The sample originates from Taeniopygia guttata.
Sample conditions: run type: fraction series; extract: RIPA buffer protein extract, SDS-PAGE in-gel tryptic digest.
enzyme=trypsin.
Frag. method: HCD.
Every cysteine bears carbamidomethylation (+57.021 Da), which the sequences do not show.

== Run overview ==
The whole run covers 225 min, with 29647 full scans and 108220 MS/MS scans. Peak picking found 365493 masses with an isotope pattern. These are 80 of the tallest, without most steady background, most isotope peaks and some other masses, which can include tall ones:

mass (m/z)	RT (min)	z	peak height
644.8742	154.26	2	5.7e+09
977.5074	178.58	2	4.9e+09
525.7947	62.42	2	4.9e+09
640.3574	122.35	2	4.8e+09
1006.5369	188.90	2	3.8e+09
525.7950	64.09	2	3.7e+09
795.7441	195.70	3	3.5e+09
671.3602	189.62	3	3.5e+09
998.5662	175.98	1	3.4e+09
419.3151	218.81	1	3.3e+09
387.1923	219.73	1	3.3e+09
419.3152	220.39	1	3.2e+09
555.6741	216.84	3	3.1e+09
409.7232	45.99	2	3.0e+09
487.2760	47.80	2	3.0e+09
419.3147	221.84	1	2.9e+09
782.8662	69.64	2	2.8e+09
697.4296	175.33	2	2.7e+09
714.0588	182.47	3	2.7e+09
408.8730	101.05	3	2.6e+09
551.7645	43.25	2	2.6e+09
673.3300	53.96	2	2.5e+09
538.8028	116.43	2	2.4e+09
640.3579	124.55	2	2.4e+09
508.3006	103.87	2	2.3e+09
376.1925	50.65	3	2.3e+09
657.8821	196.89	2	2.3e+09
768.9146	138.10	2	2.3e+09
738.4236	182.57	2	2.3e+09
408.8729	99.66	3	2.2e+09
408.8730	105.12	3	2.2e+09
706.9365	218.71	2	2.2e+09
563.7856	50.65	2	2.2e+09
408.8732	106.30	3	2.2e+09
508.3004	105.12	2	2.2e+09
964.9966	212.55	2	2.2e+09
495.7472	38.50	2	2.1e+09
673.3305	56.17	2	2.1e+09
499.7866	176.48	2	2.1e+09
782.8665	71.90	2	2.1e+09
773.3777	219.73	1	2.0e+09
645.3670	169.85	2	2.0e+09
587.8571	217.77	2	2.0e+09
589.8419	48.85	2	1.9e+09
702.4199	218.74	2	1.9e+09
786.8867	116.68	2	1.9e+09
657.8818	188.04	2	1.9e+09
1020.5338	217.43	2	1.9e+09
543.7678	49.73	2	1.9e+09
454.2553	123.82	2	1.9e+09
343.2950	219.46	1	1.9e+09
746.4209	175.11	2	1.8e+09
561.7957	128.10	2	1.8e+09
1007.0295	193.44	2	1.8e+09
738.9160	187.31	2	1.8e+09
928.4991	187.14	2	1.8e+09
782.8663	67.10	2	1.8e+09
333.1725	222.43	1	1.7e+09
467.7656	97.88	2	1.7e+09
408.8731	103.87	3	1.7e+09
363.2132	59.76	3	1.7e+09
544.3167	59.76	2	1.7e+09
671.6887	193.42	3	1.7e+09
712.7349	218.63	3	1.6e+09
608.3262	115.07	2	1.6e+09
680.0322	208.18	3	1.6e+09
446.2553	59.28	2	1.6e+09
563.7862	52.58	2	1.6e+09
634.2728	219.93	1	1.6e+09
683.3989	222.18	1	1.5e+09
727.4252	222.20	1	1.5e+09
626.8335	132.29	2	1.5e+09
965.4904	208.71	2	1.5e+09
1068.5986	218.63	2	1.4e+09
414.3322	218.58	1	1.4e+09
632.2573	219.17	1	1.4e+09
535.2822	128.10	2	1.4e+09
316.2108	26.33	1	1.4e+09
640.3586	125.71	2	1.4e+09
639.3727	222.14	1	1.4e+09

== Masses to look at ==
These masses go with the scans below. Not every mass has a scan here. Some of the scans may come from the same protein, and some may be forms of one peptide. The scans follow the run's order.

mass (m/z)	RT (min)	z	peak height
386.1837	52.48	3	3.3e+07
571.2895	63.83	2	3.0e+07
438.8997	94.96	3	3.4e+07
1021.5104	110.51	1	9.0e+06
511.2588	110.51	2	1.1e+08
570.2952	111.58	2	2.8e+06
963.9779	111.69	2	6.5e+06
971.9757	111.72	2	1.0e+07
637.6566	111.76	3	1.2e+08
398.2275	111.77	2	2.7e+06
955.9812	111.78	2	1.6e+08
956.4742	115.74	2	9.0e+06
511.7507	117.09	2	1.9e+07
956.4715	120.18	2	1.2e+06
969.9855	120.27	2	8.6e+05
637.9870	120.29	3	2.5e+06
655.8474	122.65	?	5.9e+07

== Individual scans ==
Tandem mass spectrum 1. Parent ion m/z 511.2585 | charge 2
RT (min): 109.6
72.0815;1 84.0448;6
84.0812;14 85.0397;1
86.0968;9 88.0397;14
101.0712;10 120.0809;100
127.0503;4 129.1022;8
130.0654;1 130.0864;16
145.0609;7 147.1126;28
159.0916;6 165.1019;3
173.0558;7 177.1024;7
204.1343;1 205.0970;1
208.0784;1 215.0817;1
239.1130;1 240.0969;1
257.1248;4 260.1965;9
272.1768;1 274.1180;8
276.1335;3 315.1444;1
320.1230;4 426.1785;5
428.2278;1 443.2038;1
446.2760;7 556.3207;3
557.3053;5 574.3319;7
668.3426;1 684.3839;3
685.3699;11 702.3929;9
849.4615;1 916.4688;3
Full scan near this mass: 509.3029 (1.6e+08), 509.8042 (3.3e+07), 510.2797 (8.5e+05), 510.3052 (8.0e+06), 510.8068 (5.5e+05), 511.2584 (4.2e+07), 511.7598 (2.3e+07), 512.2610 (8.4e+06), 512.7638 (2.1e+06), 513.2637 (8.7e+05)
Marked peaks: immonium Q-NH3 = 84.0448, immonium K-NH3 = 84.0812, immonium L/I = 86.0968, a1 = 88.0397, immonium Q = 101.0712, immonium F = 120.0809, y1-H2O = 129.1022, y1-NH3 = 130.0864, a2 = 145.0609, y1 = 147.1126, immonium W = 159.0916, b2 = 173.0558, int. GF-CO = 177.1024, int. GF = 205.0970, int. QQ = 257.1248, y2 = 260.1965, int. FQ = 276.1335, int. QW = 315.1444, b3 = 320.1230, int. QWL = 428.2278, int. QQW = 443.2038, y3 = 446.2760, y4-H2O = 556.3207, y4-NH3 = 557.3053, y4 = 574.3319, y5-NH3 = 685.3699, y5 = 702.3929, y6 = 849.4615
Sequences that fit:
1. DGFQQWLK (confidence 0.99)

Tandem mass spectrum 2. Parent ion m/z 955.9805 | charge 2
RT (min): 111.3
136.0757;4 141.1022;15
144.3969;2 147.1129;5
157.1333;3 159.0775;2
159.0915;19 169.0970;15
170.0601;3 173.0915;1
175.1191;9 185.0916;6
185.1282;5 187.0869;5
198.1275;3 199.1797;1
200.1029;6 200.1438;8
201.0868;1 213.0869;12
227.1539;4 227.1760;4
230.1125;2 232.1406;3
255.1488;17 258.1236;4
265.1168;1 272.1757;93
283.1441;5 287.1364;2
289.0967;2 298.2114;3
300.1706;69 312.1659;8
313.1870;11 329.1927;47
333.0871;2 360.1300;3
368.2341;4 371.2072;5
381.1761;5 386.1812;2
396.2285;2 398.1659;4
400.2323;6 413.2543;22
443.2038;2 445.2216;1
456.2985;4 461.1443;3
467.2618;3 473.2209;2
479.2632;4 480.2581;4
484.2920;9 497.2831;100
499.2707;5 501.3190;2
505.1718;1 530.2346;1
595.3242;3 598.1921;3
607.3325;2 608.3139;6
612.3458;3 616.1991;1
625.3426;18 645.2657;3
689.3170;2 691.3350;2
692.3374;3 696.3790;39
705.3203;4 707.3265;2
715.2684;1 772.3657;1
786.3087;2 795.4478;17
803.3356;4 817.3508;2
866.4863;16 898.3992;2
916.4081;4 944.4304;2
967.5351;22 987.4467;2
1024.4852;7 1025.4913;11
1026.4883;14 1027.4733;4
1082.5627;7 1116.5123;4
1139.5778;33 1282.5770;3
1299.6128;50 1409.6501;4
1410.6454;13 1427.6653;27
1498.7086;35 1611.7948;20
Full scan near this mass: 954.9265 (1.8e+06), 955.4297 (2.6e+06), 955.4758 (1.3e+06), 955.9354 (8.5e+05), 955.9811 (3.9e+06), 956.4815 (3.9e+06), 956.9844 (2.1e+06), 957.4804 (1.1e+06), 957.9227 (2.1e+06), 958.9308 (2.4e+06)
Marked peaks: int. PA-CO = 141.1022, int. LA-CO = 157.1333, immonium W = 159.0915, int. PA = 169.0970, int. TA = 173.0915, y1 = 175.1191, int. LA = 185.1282, int. IL-CO = 199.1797, int. AQ = 200.1029, int. IL = 227.1760, y2 = 232.1406, a2 = 272.1757, int. QC = 289.0967, int. ILA = 298.2114, b2 = 300.1706, y3-NH3 = 312.1659, int. LAQ = 313.1870, y3 = 329.1927, int. CGD = 333.0871, y4 = 400.2323, b3 = 413.2543, a4 = 456.2985, int. QCGD = 461.1443, int. LAQC = 473.2209, y5-NH3 = 480.2581, b4 = 484.2920, y5 = 497.2831, b5-NH3 = 595.3242, y6-NH3 = 608.3139, b5 = 612.3458, y6 = 625.3426, y7 = 696.3790, y8 = 795.4478, y9 = 866.4863, b8 = 944.4304, y10 = 967.5351, b9-H2O = 1027.4733, y11 = 1082.5627, b10 = 1116.5123, y12 = 1139.5778, y13-NH3 = 1282.5770, y13 = 1299.6128, y14-H2O = 1409.6501, y14-NH3 = 1410.6454, y14 = 1427.6653, y15 = 1498.7086, y16 = 1611.7948
Sequences that fit:
1. WILAQCGDTAVAQPAPGR (confidence 0.99)

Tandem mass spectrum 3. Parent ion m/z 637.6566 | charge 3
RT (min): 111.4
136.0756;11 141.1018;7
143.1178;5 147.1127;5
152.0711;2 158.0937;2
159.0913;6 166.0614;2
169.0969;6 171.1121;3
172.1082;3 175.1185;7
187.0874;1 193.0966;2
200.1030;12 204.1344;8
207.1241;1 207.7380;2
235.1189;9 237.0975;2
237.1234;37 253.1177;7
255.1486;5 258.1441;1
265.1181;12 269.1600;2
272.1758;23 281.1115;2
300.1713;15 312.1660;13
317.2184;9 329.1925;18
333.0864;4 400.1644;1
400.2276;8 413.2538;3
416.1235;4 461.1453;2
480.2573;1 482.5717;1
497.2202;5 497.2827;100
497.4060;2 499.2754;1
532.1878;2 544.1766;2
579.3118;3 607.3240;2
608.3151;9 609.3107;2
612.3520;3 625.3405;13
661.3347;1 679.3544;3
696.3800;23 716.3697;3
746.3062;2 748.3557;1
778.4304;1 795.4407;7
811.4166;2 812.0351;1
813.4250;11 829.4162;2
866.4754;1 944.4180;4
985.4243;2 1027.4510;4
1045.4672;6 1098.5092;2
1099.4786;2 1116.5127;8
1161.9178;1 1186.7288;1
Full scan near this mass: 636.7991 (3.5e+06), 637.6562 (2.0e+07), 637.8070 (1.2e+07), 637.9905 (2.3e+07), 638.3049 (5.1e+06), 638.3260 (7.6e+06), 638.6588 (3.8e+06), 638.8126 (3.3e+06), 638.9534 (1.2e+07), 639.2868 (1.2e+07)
The same neutral mass as scan 2, in a different charge state and at about the same time. Recurring here: scan 2's y1, y3, y4, y5, y6, y7, y8 and y9.
Marked peaks: int. PA-CO = 141.1018, int. AV-CO = 143.1178, y1-NH3 = 158.0937, immonium W = 159.0913, int. PA = 169.0969, int. AV = 171.1121, int. AQ-CO = 172.1082, y1 = 175.1185, int. AQ = 200.1030, a2 = 272.1758, b2 = 300.1713, y3-NH3 = 312.1660, y3 = 329.1925, int. CGD = 333.0864, y4 = 400.2276, b3 = 413.2538, int. QCGD = 461.1453, y5-NH3 = 480.2573, y5 = 497.2827, y6-NH3 = 608.3151, b5 = 612.3520, y6 = 625.3405, y7-NH3 = 679.3544, y7 = 696.3800, y8-NH3 = 778.4304, y8 = 795.4407, b7 = 829.4162, y9 = 866.4754, b8 = 944.4180, b9-H2O = 1027.4510, b9 = 1045.4672, b10-H2O = 1098.5092, b10-NH3 = 1099.4786, b10 = 1116.5127
Sequences that fit:
1. WILAQCGDTAVAQPAPGR (confidence 0.99)

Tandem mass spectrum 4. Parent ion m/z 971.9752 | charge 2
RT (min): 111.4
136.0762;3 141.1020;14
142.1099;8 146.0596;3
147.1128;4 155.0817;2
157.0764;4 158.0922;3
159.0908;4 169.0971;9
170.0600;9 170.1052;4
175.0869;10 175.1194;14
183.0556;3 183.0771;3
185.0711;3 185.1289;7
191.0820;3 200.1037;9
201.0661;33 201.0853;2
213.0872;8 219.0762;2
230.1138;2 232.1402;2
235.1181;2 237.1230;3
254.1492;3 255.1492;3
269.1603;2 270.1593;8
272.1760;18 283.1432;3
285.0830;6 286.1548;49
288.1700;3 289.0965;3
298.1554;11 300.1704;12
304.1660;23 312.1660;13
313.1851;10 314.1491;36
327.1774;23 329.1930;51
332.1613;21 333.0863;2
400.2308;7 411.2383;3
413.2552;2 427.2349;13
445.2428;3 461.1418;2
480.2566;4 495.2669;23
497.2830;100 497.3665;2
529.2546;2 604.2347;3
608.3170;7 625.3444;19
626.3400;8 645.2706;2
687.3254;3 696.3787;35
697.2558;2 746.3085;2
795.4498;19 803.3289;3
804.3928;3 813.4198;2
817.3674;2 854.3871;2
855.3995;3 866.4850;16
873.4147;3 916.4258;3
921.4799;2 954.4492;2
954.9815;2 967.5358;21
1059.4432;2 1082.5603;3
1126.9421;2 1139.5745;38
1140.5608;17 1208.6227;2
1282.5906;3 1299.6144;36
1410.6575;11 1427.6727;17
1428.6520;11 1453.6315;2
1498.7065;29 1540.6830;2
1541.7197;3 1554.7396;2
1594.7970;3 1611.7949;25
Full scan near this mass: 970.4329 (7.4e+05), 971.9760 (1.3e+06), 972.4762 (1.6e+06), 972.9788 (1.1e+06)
Compared with scan 3, this peptide measures about 31.99 Da heavier. The peaks in common include that scan's y1, y3, y4, y5, y6, y7, y8 and y9. Shifted by that mass: that scan's b2 to 332.1613, b3 to 445.2428.
Marked peaks: int. PA-CO = 141.1020, int. PG = 155.0817, y1-NH3 = 158.0922, immonium W = 159.0908, int. PA = 169.0971, y1 = 175.1194, int. LA = 185.1289, a1 = 191.0820, int. AQ = 200.1037, y2 = 232.1402, int. QC = 289.0965, a2 = 304.1660, y3-NH3 = 312.1660, int. LAQ = 313.1851, b2-H2O = 314.1491, y3 = 329.1930, b2 = 332.1613, int. CGD = 333.0863, y4 = 400.2308, b3-H2O = 427.2349, b3 = 445.2428, int. QCGD = 461.1418, y5-NH3 = 480.2566, y5 = 497.2830, y6-NH3 = 608.3170, y6 = 625.3444, y7 = 696.3787, y8 = 795.4498, y9 = 866.4850, y10 = 967.5358, y11 = 1082.5603, y12 = 1139.5745, y13-NH3 = 1282.5906, y13 = 1299.6144, y14-NH3 = 1410.6575, y14 = 1427.6727, b13-H2O = 1428.6520, y15 = 1498.7065, y16 = 1611.7949
Sequences that fit:
1. W[Dioxidation]ILAQCGDTAVAQPAPGR (confidence 0.85)

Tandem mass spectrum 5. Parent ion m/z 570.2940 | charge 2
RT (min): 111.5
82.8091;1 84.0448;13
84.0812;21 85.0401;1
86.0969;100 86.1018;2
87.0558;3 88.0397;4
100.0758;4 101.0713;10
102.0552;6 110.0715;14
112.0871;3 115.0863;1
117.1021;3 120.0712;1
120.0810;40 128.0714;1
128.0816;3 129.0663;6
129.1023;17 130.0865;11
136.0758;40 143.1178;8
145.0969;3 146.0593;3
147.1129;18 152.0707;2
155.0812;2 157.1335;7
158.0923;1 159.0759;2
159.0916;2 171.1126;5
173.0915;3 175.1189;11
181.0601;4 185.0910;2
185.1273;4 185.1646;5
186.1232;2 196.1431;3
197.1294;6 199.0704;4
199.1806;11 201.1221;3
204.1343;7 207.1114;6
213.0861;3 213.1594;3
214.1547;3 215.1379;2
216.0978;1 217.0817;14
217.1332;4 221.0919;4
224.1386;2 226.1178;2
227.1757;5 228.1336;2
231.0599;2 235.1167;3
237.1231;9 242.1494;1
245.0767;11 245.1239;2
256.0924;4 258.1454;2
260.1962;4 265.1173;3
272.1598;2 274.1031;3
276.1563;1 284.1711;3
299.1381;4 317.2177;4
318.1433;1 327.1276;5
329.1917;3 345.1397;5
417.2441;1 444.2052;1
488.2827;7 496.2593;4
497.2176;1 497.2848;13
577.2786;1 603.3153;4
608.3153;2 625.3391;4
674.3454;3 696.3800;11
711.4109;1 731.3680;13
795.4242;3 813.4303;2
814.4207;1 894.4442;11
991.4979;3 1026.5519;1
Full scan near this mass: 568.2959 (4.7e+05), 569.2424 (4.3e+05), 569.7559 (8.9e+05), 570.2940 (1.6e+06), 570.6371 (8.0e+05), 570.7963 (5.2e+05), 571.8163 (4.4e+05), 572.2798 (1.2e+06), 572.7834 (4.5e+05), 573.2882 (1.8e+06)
Compared with scan 2, the neutral mass is about 771.37 Da lighter. Recurring here: that scan's y1, y3, y5, y6 and y7. Shifted by that mass: that scan's b10 to 345.1397 (b4 here).
Marked peaks: immonium Q-NH3 = 84.0448, immonium D = 88.0397, immonium Q = 101.0713, immonium R-NH3 = 112.0871, y1-NH3 = 158.0923, y1 = 175.1189, b3-H2O = 256.0924, b3 = 274.1031, b4-H2O = 327.1276, y3 = 329.1917, b4 = 345.1397, b5 = 444.2052, y5 = 497.2848, y6-NH3 = 608.3153, y6 = 625.3391, y7 = 696.3800
Sequences that fit:
1. GDTAVAQPAPGR (confidence 0.85)

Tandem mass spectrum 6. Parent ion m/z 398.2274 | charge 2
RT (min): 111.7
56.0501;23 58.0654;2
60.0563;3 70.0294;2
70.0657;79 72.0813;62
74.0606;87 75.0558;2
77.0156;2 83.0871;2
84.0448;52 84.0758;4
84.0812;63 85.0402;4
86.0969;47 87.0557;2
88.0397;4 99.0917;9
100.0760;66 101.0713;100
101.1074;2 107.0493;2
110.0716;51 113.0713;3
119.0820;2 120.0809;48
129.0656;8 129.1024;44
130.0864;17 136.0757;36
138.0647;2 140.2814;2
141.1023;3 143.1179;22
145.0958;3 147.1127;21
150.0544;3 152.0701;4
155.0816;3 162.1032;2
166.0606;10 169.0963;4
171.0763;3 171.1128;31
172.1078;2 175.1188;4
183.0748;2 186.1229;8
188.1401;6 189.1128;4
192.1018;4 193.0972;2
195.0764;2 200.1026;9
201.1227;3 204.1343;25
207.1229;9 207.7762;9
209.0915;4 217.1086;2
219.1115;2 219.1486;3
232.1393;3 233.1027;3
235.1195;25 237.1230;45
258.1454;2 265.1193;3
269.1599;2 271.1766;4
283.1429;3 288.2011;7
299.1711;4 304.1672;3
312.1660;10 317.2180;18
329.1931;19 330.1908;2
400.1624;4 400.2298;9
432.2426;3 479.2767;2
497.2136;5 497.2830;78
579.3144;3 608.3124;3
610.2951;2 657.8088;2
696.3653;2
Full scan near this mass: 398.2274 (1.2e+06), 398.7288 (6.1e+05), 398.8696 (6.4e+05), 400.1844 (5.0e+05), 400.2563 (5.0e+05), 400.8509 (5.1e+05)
Against scan 5, this peptide measures about 344.13 Da lighter. Recurring here: scan 5's y1, y3 and y5.
Marked peaks: immonium P = 70.0657, immonium V = 72.0813, immonium Q-NH3 = 84.0448, immonium Q = 101.0713, a2 = 143.1179, b2 = 171.1128, y1 = 175.1188, y2 = 232.1393, a3 = 271.1766, b3 = 299.1711, y3-NH3 = 312.1660, y3 = 329.1931, y4 = 400.2298, y5 = 497.2830, y6-NH3 = 608.3124
Sequences that fit:
1. VAQPAPGR (confidence 0.99)

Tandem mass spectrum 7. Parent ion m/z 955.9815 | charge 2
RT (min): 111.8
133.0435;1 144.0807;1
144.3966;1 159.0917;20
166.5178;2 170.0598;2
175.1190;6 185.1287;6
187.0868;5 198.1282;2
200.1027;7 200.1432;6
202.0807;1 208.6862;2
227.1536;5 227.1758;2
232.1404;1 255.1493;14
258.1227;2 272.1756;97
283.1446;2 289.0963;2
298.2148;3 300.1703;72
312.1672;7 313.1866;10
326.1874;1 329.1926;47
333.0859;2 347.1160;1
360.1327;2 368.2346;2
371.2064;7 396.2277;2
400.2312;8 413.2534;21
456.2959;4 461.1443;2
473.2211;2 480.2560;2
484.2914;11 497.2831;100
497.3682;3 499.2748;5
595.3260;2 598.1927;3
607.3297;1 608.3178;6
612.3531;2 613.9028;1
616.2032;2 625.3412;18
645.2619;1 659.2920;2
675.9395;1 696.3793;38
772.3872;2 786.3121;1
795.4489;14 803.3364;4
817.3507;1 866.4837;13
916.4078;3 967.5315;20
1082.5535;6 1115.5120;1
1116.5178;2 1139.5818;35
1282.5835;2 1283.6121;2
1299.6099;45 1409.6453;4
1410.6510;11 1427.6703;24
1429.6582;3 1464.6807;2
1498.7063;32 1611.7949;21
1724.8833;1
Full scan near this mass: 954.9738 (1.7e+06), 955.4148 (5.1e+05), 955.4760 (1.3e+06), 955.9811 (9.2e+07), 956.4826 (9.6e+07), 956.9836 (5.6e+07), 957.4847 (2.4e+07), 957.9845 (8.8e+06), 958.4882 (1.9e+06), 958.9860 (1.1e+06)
The same neutral mass as scan 3, in a different charge state and at about the same time. The peaks in common include scan 3's y1, y3, y4, y5, y6, y7, y8 and y9.
Marked peaks: immonium C(cam) = 133.0435, immonium W = 159.0917, y1 = 175.1190, int. LA = 185.1287, int. AQ = 200.1027, int. IL = 227.1758, y2 = 232.1404, a2 = 272.1756, int. QC = 289.0963, int. ILA = 298.2148, b2 = 300.1703, y3-NH3 = 312.1672, int. LAQ = 313.1866, y3 = 329.1926, int. CGD = 333.0859, int. AQC = 360.1327, y4 = 400.2312, b3 = 413.2534, a4 = 456.2959, int. QCGD = 461.1443, int. LAQC = 473.2211, y5-NH3 = 480.2560, b4 = 484.2914, y5 = 497.2831, b5-NH3 = 595.3260, y6-NH3 = 608.3178, b5 = 612.3531, y6 = 625.3412, y7 = 696.3793, b6 = 772.3872, y8 = 795.4489, y9 = 866.4837, y10 = 967.5315, y11 = 1082.5535, b10 = 1116.5178, y12 = 1139.5818, y13-NH3 = 1282.5835, y13 = 1299.6099, y14-NH3 = 1410.6510, y14 = 1427.6703, y15 = 1498.7063, y16 = 1611.7949, y17 = 1724.8833
Sequences that fit:
1. WILAQCGDTAVAQPAPGR (confidence 0.99)

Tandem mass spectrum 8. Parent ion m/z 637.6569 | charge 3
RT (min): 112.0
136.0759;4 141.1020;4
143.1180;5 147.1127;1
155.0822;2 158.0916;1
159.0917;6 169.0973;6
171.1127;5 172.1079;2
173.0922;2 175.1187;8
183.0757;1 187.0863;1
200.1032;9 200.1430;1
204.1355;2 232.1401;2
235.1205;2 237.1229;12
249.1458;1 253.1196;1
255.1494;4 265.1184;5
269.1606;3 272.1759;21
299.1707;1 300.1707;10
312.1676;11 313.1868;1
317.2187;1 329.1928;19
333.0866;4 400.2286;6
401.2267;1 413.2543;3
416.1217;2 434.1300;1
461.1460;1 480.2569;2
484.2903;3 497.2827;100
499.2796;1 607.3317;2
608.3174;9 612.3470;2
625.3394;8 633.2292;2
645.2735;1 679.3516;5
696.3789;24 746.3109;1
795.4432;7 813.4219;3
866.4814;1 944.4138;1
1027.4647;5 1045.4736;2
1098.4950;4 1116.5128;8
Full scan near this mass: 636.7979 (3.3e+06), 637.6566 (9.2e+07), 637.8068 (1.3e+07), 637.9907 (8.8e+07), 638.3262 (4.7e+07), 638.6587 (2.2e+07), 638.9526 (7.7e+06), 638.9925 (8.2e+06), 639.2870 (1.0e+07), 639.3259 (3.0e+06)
Same neutral mass as scan 7, at another charge and at about the same time. Shared peaks include scan 7's y2, y3, y4, y5, y6, y7, y8 and y9.
Marked peaks: int. PA-CO = 141.1020, int. AV-CO = 143.1180, int. PG = 155.0822, y1-NH3 = 158.0916, immonium W = 159.0917, int. PA = 169.0973, int. AV = 171.1127, int. AQ-CO = 172.1079, int. TA = 173.0922, y1 = 175.1187, int. AQ = 200.1032, y2 = 232.1401, y5 2+ = 249.1458, a2 = 272.1759, int. VAQ = 299.1707, b2 = 300.1707, y3-NH3 = 312.1676, int. LAQ = 313.1868, y3 = 329.1928, int. CGD = 333.0866, y4 = 400.2286, b3 = 413.2543, int. CGDT = 434.1300, int. QCGD = 461.1460, y5-NH3 = 480.2569, b4 = 484.2903, y5 = 497.2827, y6-NH3 = 608.3174, b5 = 612.3470, y6 = 625.3394, y7-NH3 = 679.3516, y7 = 696.3789, y8 = 795.4432, y9 = 866.4814, b9-H2O = 1027.4647, b9 = 1045.4736, b10-H2O = 1098.4950, b10 = 1116.5128
Sequences that fit:
1. WILAQCGDTAVAQPAPGR (confidence 0.99)

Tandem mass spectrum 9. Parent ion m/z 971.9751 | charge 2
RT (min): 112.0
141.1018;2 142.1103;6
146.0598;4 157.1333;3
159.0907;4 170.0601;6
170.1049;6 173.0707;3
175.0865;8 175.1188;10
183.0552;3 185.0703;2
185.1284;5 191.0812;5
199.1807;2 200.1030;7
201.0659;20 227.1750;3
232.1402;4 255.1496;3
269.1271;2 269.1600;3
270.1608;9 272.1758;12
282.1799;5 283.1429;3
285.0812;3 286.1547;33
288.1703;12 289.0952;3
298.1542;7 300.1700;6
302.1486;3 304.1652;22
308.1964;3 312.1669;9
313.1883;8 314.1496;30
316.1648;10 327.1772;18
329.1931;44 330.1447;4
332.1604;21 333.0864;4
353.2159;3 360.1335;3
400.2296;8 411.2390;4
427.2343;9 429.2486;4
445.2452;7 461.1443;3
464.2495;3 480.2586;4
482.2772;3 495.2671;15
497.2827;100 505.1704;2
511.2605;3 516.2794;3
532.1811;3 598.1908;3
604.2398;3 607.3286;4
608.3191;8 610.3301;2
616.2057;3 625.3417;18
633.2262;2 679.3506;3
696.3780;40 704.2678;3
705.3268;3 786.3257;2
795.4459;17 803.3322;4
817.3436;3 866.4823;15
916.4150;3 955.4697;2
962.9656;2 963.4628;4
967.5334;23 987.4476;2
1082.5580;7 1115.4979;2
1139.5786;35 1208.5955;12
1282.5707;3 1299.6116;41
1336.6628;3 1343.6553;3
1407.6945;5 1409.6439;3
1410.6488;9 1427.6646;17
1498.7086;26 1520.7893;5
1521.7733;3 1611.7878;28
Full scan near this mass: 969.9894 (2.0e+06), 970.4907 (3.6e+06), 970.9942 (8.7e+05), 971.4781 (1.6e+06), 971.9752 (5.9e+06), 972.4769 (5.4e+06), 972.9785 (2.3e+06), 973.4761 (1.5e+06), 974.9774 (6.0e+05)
Same precursor as scan 4. Shared peaks include that scan's y9, y10, y11, y12, y13, y14, y15 and y16.
Marked peaks: int. LA-CO = 157.1333, immonium W = 159.0907, y1 = 175.1188, int. LA = 185.1284, a1 = 191.0812, int. IL-CO = 199.1807, int. AQ = 200.1030, int. IL = 227.1750, y2 = 232.1402, int. QC = 289.0952, a2 = 304.1652, y3-NH3 = 312.1669, int. LAQ = 313.1883, b2-H2O = 314.1496, y3 = 329.1931, b2 = 332.1604, int. CGD = 333.0864, int. AQC = 360.1335, y4 = 400.2296, b3-H2O = 427.2343, b3 = 445.2452, int. QCGD = 461.1443, y5-NH3 = 480.2586, y5 = 497.2827, b4 = 516.2794, y6-NH3 = 608.3191, y6 = 625.3417, y7-NH3 = 679.3506, y7 = 696.3780, y14-H2O 2+ = 705.3268, y8 = 795.4459, y9 = 866.4823, prec-H2O 2+ = 962.9656, prec-NH3 2+ = 963.4628, y10 = 967.5334, y11 = 1082.5580, y12 = 1139.5786, y13 = 1299.6116, y14-NH3 = 1410.6488, y14 = 1427.6646, y15 = 1498.7086, y16 = 1611.7878
Sequences that fit:
1. W[Dioxidation]ILAQCGDTAVAQPAPGR (confidence 0.75)

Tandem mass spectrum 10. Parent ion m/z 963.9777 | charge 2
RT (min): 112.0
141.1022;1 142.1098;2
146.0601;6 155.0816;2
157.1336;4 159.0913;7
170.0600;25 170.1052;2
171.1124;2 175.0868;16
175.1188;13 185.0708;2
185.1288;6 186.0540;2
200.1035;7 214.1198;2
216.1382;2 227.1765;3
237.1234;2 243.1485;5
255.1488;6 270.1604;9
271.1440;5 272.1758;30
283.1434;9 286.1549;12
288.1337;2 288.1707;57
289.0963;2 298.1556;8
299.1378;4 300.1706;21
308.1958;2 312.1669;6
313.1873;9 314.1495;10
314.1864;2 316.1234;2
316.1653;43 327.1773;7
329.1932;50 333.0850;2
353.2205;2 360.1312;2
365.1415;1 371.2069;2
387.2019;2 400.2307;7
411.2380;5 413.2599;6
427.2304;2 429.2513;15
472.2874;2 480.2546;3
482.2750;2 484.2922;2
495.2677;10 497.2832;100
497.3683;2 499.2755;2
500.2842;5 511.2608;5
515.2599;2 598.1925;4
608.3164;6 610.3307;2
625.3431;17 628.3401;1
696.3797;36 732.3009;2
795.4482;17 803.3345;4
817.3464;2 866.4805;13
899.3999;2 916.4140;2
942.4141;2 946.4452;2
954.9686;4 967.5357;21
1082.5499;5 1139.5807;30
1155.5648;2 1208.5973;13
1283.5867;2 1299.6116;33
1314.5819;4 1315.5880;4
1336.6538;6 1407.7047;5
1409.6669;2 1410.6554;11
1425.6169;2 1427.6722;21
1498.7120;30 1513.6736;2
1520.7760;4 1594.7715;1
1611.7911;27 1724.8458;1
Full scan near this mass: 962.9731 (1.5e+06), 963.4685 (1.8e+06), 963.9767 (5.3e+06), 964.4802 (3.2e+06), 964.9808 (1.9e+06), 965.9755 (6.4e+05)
Compared with scan 8, this peptide measures about 15.99 Da heavier. The peaks in common include scan 8's y1, y3, y4, y5, y6, y7, y8 and y9. Shifted by that mass: that scan's b2 to 316.1653, b3 to 429.2513, b4 to 500.2842, b5 to 628.3401.
Marked peaks: int. PG = 155.0816, int. LA-CO = 157.1336, immonium W = 159.0913, int. AV = 171.1124, a1 = 175.0868, y1 = 175.1188, int. LA = 185.1288, int. AQ = 200.1035, int. IL = 227.1765, a2 = 288.1707, int. QC = 289.0963, b2-H2O = 298.1556, y3-NH3 = 312.1669, int. LAQ = 313.1873, b2 = 316.1653, y3 = 329.1932, int. CGD = 333.0850, int. AQC = 360.1312, y4 = 400.2307, b3-H2O = 411.2380, b3 = 429.2513, y5-NH3 = 480.2546, b4-H2O = 482.2750, y5 = 497.2832, b4 = 500.2842, y6-NH3 = 608.3164, b5-H2O = 610.3307, y6 = 625.3431, b5 = 628.3401, y7 = 696.3797, y8 = 795.4482, y9 = 866.4805, b8-H2O = 942.4141, prec-H2O 2+ = 954.9686, y10 = 967.5357, y11 = 1082.5499, y12 = 1139.5807, y13 = 1299.6116, y14-H2O = 1409.6669, y14-NH3 = 1410.6554, y14 = 1427.6722, y15 = 1498.7120, y16-NH3 = 1594.7715, y16 = 1611.7911
Sequences that fit:
1. W[Oxidation]ILAQCGDTAVAQPAPGR (confidence 0.70)

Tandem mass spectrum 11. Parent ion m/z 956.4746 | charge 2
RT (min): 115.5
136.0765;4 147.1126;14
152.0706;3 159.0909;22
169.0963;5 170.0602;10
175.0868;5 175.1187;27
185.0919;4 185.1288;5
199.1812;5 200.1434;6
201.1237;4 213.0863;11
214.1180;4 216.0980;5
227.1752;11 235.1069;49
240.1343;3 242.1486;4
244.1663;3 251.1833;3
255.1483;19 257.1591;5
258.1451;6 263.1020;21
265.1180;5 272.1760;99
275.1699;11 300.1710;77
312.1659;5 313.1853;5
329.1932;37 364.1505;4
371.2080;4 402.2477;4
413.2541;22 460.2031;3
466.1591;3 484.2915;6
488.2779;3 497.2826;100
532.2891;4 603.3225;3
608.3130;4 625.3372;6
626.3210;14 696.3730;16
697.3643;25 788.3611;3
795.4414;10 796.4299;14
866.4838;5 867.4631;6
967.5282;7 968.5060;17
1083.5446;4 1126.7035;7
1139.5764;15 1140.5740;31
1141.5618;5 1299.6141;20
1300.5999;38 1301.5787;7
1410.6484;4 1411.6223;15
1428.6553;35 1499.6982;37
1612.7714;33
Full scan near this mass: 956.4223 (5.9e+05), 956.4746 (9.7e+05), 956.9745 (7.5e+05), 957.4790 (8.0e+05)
Against scan 8, the neutral mass is about 0.99 Da heavier. The peaks in common include scan 8's b2, b3, b4, y1, y3 and y5. Moved by the same mass: that scan's y6 to 626.3210, y7 to 697.3643, y8 to 796.4299, y9 to 867.4631.
Marked peaks: immonium W = 159.0909, int. PA = 169.0963, y1 = 175.1187, int. LA = 185.1288, int. IL-CO = 199.1812, int. IL = 227.1752, int. AVA = 242.1486, a2 = 272.1760, b2 = 300.1710, y3-NH3 = 312.1659, int. LAQ = 313.1853, y3 = 329.1932, b3 = 413.2541, b4 = 484.2915, y5 = 497.2826, y6 = 626.3210, y7 = 697.3643, y8 = 796.4299, y9 = 867.4631, y10 = 968.5060, y11 = 1083.5446, y12 = 1140.5740, y13 = 1300.5999, y14-H2O = 1410.6484, y14-NH3 = 1411.6223, y14 = 1428.6553, y15 = 1499.6982, y16 = 1612.7714
Sequences that fit:
1. WILAQCGDTAVAQ[Deamidated]PAPGR (confidence 0.95)

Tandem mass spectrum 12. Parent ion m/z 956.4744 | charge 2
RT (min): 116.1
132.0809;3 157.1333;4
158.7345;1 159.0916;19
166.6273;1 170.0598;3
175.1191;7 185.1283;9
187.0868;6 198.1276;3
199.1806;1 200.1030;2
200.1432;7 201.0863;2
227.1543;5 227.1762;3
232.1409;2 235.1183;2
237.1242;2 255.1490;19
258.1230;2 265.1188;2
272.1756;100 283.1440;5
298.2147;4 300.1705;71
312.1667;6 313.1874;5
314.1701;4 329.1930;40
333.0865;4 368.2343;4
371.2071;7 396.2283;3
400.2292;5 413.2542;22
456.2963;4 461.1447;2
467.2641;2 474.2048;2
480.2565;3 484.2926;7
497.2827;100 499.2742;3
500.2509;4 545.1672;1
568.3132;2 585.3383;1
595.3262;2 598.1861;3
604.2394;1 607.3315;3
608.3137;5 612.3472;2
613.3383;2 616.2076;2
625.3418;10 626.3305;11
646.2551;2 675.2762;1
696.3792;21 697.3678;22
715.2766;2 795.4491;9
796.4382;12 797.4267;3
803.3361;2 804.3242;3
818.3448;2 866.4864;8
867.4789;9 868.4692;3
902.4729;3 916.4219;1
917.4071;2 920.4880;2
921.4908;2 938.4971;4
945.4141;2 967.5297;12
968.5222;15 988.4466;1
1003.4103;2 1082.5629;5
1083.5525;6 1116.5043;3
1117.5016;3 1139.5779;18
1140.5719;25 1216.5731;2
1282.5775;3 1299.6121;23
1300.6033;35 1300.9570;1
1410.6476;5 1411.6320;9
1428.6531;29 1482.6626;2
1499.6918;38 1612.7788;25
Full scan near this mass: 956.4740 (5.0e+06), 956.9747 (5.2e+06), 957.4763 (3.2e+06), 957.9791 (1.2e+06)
Same precursor as scan 11. A modification may sit on another residue here, which would move the fragments between the two sites. Recurring here: scan 11's b3, b4, y1, y3, y5, y14, y15 and y16.
Marked peaks: int. LA-CO = 157.1333, immonium W = 159.0916, y1 = 175.1191, int. LA = 185.1283, int. IL-CO = 199.1806, int. AQ = 200.1030, int. AQ[Deamidated] = 201.0863, int. IL = 227.1762, y2 = 232.1409, a2 = 272.1756, int. ILA = 298.2147, b2 = 300.1705, y3-NH3 = 312.1667, int. LAQ[Deamidated] = 314.1701, y3 = 329.1930, int. CGD = 333.0865, y4 = 400.2292, b3 = 413.2542, a4 = 456.2963, int. LAQ[Deamidated]C = 474.2048, y5-NH3 = 480.2565, b4 = 484.2926, y5 = 497.2827, a5 = 585.3383, b5-H2O = 595.3262, y6-NH3 = 608.3137, b5 = 613.3383, y6 = 625.3418, y7 = 696.3792, y8 = 795.4491, y9 = 866.4864, b8 = 945.4141, y10 = 967.5297, y11 = 1082.5629, b10 = 1117.5016, y12 = 1139.5779, y12 M+1 = 1140.5719, b11 = 1216.5731, y13-NH3 = 1282.5775, y13 = 1299.6121, y14-H2O = 1410.6476, y14-NH3 = 1411.6320, y14 = 1428.6531, y15-NH3 = 1482.6626, y15 = 1499.6918, y16 = 1612.7788
Sequences that fit:
1. WILAQ[Deamidated]CGDTAVAQPAPGR (confidence 0.95)

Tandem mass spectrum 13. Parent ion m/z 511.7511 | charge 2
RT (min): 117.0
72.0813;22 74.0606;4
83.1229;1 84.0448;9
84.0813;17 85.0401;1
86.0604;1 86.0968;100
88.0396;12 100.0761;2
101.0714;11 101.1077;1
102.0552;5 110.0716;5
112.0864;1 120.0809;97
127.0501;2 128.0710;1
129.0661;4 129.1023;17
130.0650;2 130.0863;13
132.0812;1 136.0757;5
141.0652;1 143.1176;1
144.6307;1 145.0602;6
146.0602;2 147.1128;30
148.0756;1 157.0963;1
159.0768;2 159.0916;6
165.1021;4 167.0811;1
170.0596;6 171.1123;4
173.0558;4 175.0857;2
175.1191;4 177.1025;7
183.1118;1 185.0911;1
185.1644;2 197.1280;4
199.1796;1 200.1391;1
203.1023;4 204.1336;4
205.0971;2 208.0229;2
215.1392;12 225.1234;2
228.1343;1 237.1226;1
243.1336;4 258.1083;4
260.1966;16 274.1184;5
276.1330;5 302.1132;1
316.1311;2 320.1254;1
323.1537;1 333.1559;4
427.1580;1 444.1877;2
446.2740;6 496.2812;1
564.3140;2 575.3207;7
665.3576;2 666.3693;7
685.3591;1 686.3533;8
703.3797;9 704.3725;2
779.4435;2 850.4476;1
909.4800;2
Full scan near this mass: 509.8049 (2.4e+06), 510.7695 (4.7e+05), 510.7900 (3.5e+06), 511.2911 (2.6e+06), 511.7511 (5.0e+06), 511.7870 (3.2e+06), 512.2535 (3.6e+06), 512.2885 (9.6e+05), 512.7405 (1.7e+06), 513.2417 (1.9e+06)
Compared with scan 1, the neutral mass is about 0.99 Da heavier. Recurring here: scan 1's b2, b3, y1, y2 and y3. Shifted by that mass: scan 1's y4 to 575.3207, y5 to 703.3797, y6 to 850.4476.
Marked peaks: immonium Q-NH3 = 84.0448, immonium K-NH3 = 84.0813, immonium L/I = 86.0968, a1 = 88.0396, immonium Q = 101.0714, immonium K = 101.1077, immonium F = 120.0809, y1-H2O = 129.1023, y1-NH3 = 130.0863, a2 = 145.0602, y1 = 147.1128, immonium W = 159.0916, b2 = 173.0558, int. GF-CO = 177.1025, int. GF = 205.0971, int. QQ[Deamidated] = 258.1083, y2 = 260.1966, int. FQ = 276.1330, b3-H2O = 302.1132, int. Q[Deamidated]W = 316.1311, b3 = 320.1254, int. GFQ = 333.1559, int. QQ[Deamidated]W = 444.1877, y3 = 446.2740, y4 = 575.3207, y5-NH3 = 686.3533, y5 = 703.3797, y6 = 850.4476
Sequences that fit:
1. DGFQQ[Deamidated]WLK (confidence 0.98)

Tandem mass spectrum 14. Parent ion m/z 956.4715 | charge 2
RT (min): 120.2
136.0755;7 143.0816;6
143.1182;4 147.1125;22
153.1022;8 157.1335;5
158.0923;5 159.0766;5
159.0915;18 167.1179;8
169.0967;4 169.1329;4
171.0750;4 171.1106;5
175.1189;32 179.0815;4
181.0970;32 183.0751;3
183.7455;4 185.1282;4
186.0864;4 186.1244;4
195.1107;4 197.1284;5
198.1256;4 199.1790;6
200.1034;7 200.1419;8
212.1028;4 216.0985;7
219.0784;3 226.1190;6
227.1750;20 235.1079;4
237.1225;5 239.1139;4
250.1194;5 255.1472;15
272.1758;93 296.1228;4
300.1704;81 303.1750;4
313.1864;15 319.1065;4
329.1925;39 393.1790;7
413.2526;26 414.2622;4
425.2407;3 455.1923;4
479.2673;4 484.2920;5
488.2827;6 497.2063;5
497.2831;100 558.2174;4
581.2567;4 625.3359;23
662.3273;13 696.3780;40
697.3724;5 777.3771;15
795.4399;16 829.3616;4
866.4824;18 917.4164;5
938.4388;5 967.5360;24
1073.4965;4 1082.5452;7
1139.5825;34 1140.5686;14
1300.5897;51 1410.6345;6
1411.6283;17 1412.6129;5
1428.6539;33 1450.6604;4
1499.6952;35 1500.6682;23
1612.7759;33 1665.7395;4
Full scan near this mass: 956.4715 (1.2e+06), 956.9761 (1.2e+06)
Marked peaks: none
Sequences that fit: no reliable match

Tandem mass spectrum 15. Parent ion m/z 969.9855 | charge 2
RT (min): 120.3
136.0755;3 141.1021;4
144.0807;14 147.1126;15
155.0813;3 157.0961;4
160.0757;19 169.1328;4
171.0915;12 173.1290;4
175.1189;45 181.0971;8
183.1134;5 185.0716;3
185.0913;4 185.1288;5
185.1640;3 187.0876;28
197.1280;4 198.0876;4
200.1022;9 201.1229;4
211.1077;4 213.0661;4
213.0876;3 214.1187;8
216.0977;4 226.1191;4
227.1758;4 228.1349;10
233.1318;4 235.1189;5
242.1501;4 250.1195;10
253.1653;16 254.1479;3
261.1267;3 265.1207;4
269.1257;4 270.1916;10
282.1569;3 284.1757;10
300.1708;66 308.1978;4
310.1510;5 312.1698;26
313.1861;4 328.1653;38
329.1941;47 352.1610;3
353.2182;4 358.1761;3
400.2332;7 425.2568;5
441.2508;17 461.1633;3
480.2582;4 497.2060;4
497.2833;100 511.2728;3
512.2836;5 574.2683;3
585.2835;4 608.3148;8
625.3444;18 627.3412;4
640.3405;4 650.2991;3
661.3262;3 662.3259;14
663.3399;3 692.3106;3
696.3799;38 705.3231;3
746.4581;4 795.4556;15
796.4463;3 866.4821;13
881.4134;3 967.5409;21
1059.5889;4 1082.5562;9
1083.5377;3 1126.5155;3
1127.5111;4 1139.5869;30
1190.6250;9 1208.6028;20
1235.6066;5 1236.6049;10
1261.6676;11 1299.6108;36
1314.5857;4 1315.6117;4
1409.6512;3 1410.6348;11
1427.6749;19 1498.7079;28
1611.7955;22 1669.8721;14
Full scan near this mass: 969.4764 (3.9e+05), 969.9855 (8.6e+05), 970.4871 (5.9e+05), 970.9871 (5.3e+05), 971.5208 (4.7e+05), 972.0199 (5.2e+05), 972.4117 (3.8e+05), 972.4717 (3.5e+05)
Compared with scan 8, the neutral mass is about 28.01 Da heavier. Shared peaks include that scan's y1, y3, y4, y5, y6, y7, y8 and y9. Shifted by that mass: scan 8's b3 to 441.2508, b5 to 640.3405.
Marked peaks: int. PG = 155.0813, y1 = 175.1189, int. LA = 185.1288, a1 = 187.0876, int. AQ = 200.1022, int. QP = 226.1191, int. IL = 227.1758, int. AVA = 242.1501, a2 = 300.1708, b2-H2O = 310.1510, y3-NH3 = 312.1698, int. LAQ = 313.1861, b2 = 328.1653, y3 = 329.1941, y4 = 400.2332, b3 = 441.2508, y5-NH3 = 480.2582, y5 = 497.2833, b4 = 512.2836, y6-NH3 = 608.3148, y6 = 625.3444, b5 = 640.3405, y13 2+ = 650.2991, y7 = 696.3799, y14-H2O 2+ = 705.3231, y8 = 795.4556, y9 = 866.4821, y10 = 967.5409, y11 = 1082.5562, b10-H2O = 1126.5155, b10-H2O M+1 = 1127.5111, y12 = 1139.5869, y13 = 1299.6108, y14-H2O = 1409.6512, y14-NH3 = 1410.6348, y14 = 1427.6749, y15 = 1498.7079, y16 = 1611.7955
Sequences that fit:
1. [Formyl]-WILAQCGDTAVAQPAPGR (confidence 0.85)

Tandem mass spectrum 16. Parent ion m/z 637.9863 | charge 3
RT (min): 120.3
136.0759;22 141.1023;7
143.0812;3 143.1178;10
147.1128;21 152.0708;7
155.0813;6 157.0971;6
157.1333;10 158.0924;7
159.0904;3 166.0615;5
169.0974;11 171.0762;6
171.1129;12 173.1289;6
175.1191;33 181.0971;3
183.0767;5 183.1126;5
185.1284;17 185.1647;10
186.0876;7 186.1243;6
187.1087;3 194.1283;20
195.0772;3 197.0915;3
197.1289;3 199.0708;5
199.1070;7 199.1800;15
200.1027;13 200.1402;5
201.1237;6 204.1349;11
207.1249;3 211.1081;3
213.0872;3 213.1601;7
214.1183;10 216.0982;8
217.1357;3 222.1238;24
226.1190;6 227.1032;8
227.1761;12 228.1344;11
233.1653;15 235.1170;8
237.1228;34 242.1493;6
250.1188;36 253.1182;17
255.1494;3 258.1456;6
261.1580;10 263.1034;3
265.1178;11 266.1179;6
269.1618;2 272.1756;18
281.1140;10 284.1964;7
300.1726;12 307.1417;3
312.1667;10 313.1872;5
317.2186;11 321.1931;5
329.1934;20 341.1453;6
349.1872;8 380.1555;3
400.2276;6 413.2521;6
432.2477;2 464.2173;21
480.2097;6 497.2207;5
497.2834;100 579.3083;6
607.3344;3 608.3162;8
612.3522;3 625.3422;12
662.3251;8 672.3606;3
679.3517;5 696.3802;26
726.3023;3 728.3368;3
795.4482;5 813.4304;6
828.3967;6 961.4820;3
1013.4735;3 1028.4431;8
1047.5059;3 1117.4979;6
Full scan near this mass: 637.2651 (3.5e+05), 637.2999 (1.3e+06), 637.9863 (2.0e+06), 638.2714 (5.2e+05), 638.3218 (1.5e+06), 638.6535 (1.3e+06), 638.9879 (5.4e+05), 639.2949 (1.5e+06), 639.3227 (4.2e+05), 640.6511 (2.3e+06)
Marked peaks: y1-NH3 = 158.0924, immonium W = 159.0904, y1 = 175.1191, int. APG = 226.1190, int. AVA = 242.1493, a2 = 272.1756, b2 = 300.1726, y3-NH3 = 312.1667, int. LAQ = 313.1872, y3 = 329.1934, y4 = 400.2276, b3 = 413.2521, y5 = 497.2834, y6-NH3 = 608.3162, b5 = 612.3522, y6 = 625.3422, y7-NH3 = 679.3517, y7 = 696.3802, y8 = 795.4482, b9-NH3 = 1028.4431
Sequences that fit:
1. WILAQCGDTAVAQPAPGR as its M+1 isotope (confidence 0.45)
2. WILAQ[Deamidated]CGDTAVAQPAPGR (confidence 0.35)
The extra dalton could be deamidation or an isotope peak.

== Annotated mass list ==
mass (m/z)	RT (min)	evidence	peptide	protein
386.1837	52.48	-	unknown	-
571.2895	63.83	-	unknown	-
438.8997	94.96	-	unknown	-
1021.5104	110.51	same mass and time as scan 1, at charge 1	DGFQQWLK	Transgelin (A0A674H2J6)
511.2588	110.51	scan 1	DGFQQWLK	Transgelin (A0A674H2J6)
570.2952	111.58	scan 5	GDTAVAQPAPGR	Transgelin (A0A674H2J6)
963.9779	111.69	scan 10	W[Oxidation]ILAQCGDTAVAQPAPGR (uncertain)	Transgelin (A0A674H2J6), if the peptide is right
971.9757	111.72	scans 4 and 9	W[Dioxidation]ILAQCGDTAVAQPAPGR	Transgelin (A0A674H2J6)
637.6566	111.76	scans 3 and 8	WILAQCGDTAVAQPAPGR	Transgelin (A0A674H2J6)
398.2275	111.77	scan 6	VAQPAPGR	Transgelin (A0A674H2J6)
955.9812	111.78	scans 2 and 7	WILAQCGDTAVAQPAPGR	Transgelin (A0A674H2J6)
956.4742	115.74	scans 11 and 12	WILAQCGDTAVAQ[Deamidated]PAPGR	Transgelin (A0A674H2J6)
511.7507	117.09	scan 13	DGFQQ[Deamidated]WLK	Transgelin (A0A674H2J6)
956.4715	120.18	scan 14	unknown	-
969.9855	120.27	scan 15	[Formyl]-WILAQCGDTAVAQPAPGR	Transgelin (A0A674H2J6)
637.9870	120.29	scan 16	WILAQCGDTAVAQPAPGR as its M+1 isotope (only a guess)	Transgelin (A0A674H2J6), if the peptide is right
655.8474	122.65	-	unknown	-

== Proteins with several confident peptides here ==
- Scans 1, 2, 3, 4, 5, 6, 7, 8, 11, 12, 13 and 15: 4 peptides of Transgelin (LOC100229272, A0A674H2J6). These scans cover residues 119-144 of its 286 residues. Scans 9, 10 and 16 may belong here too.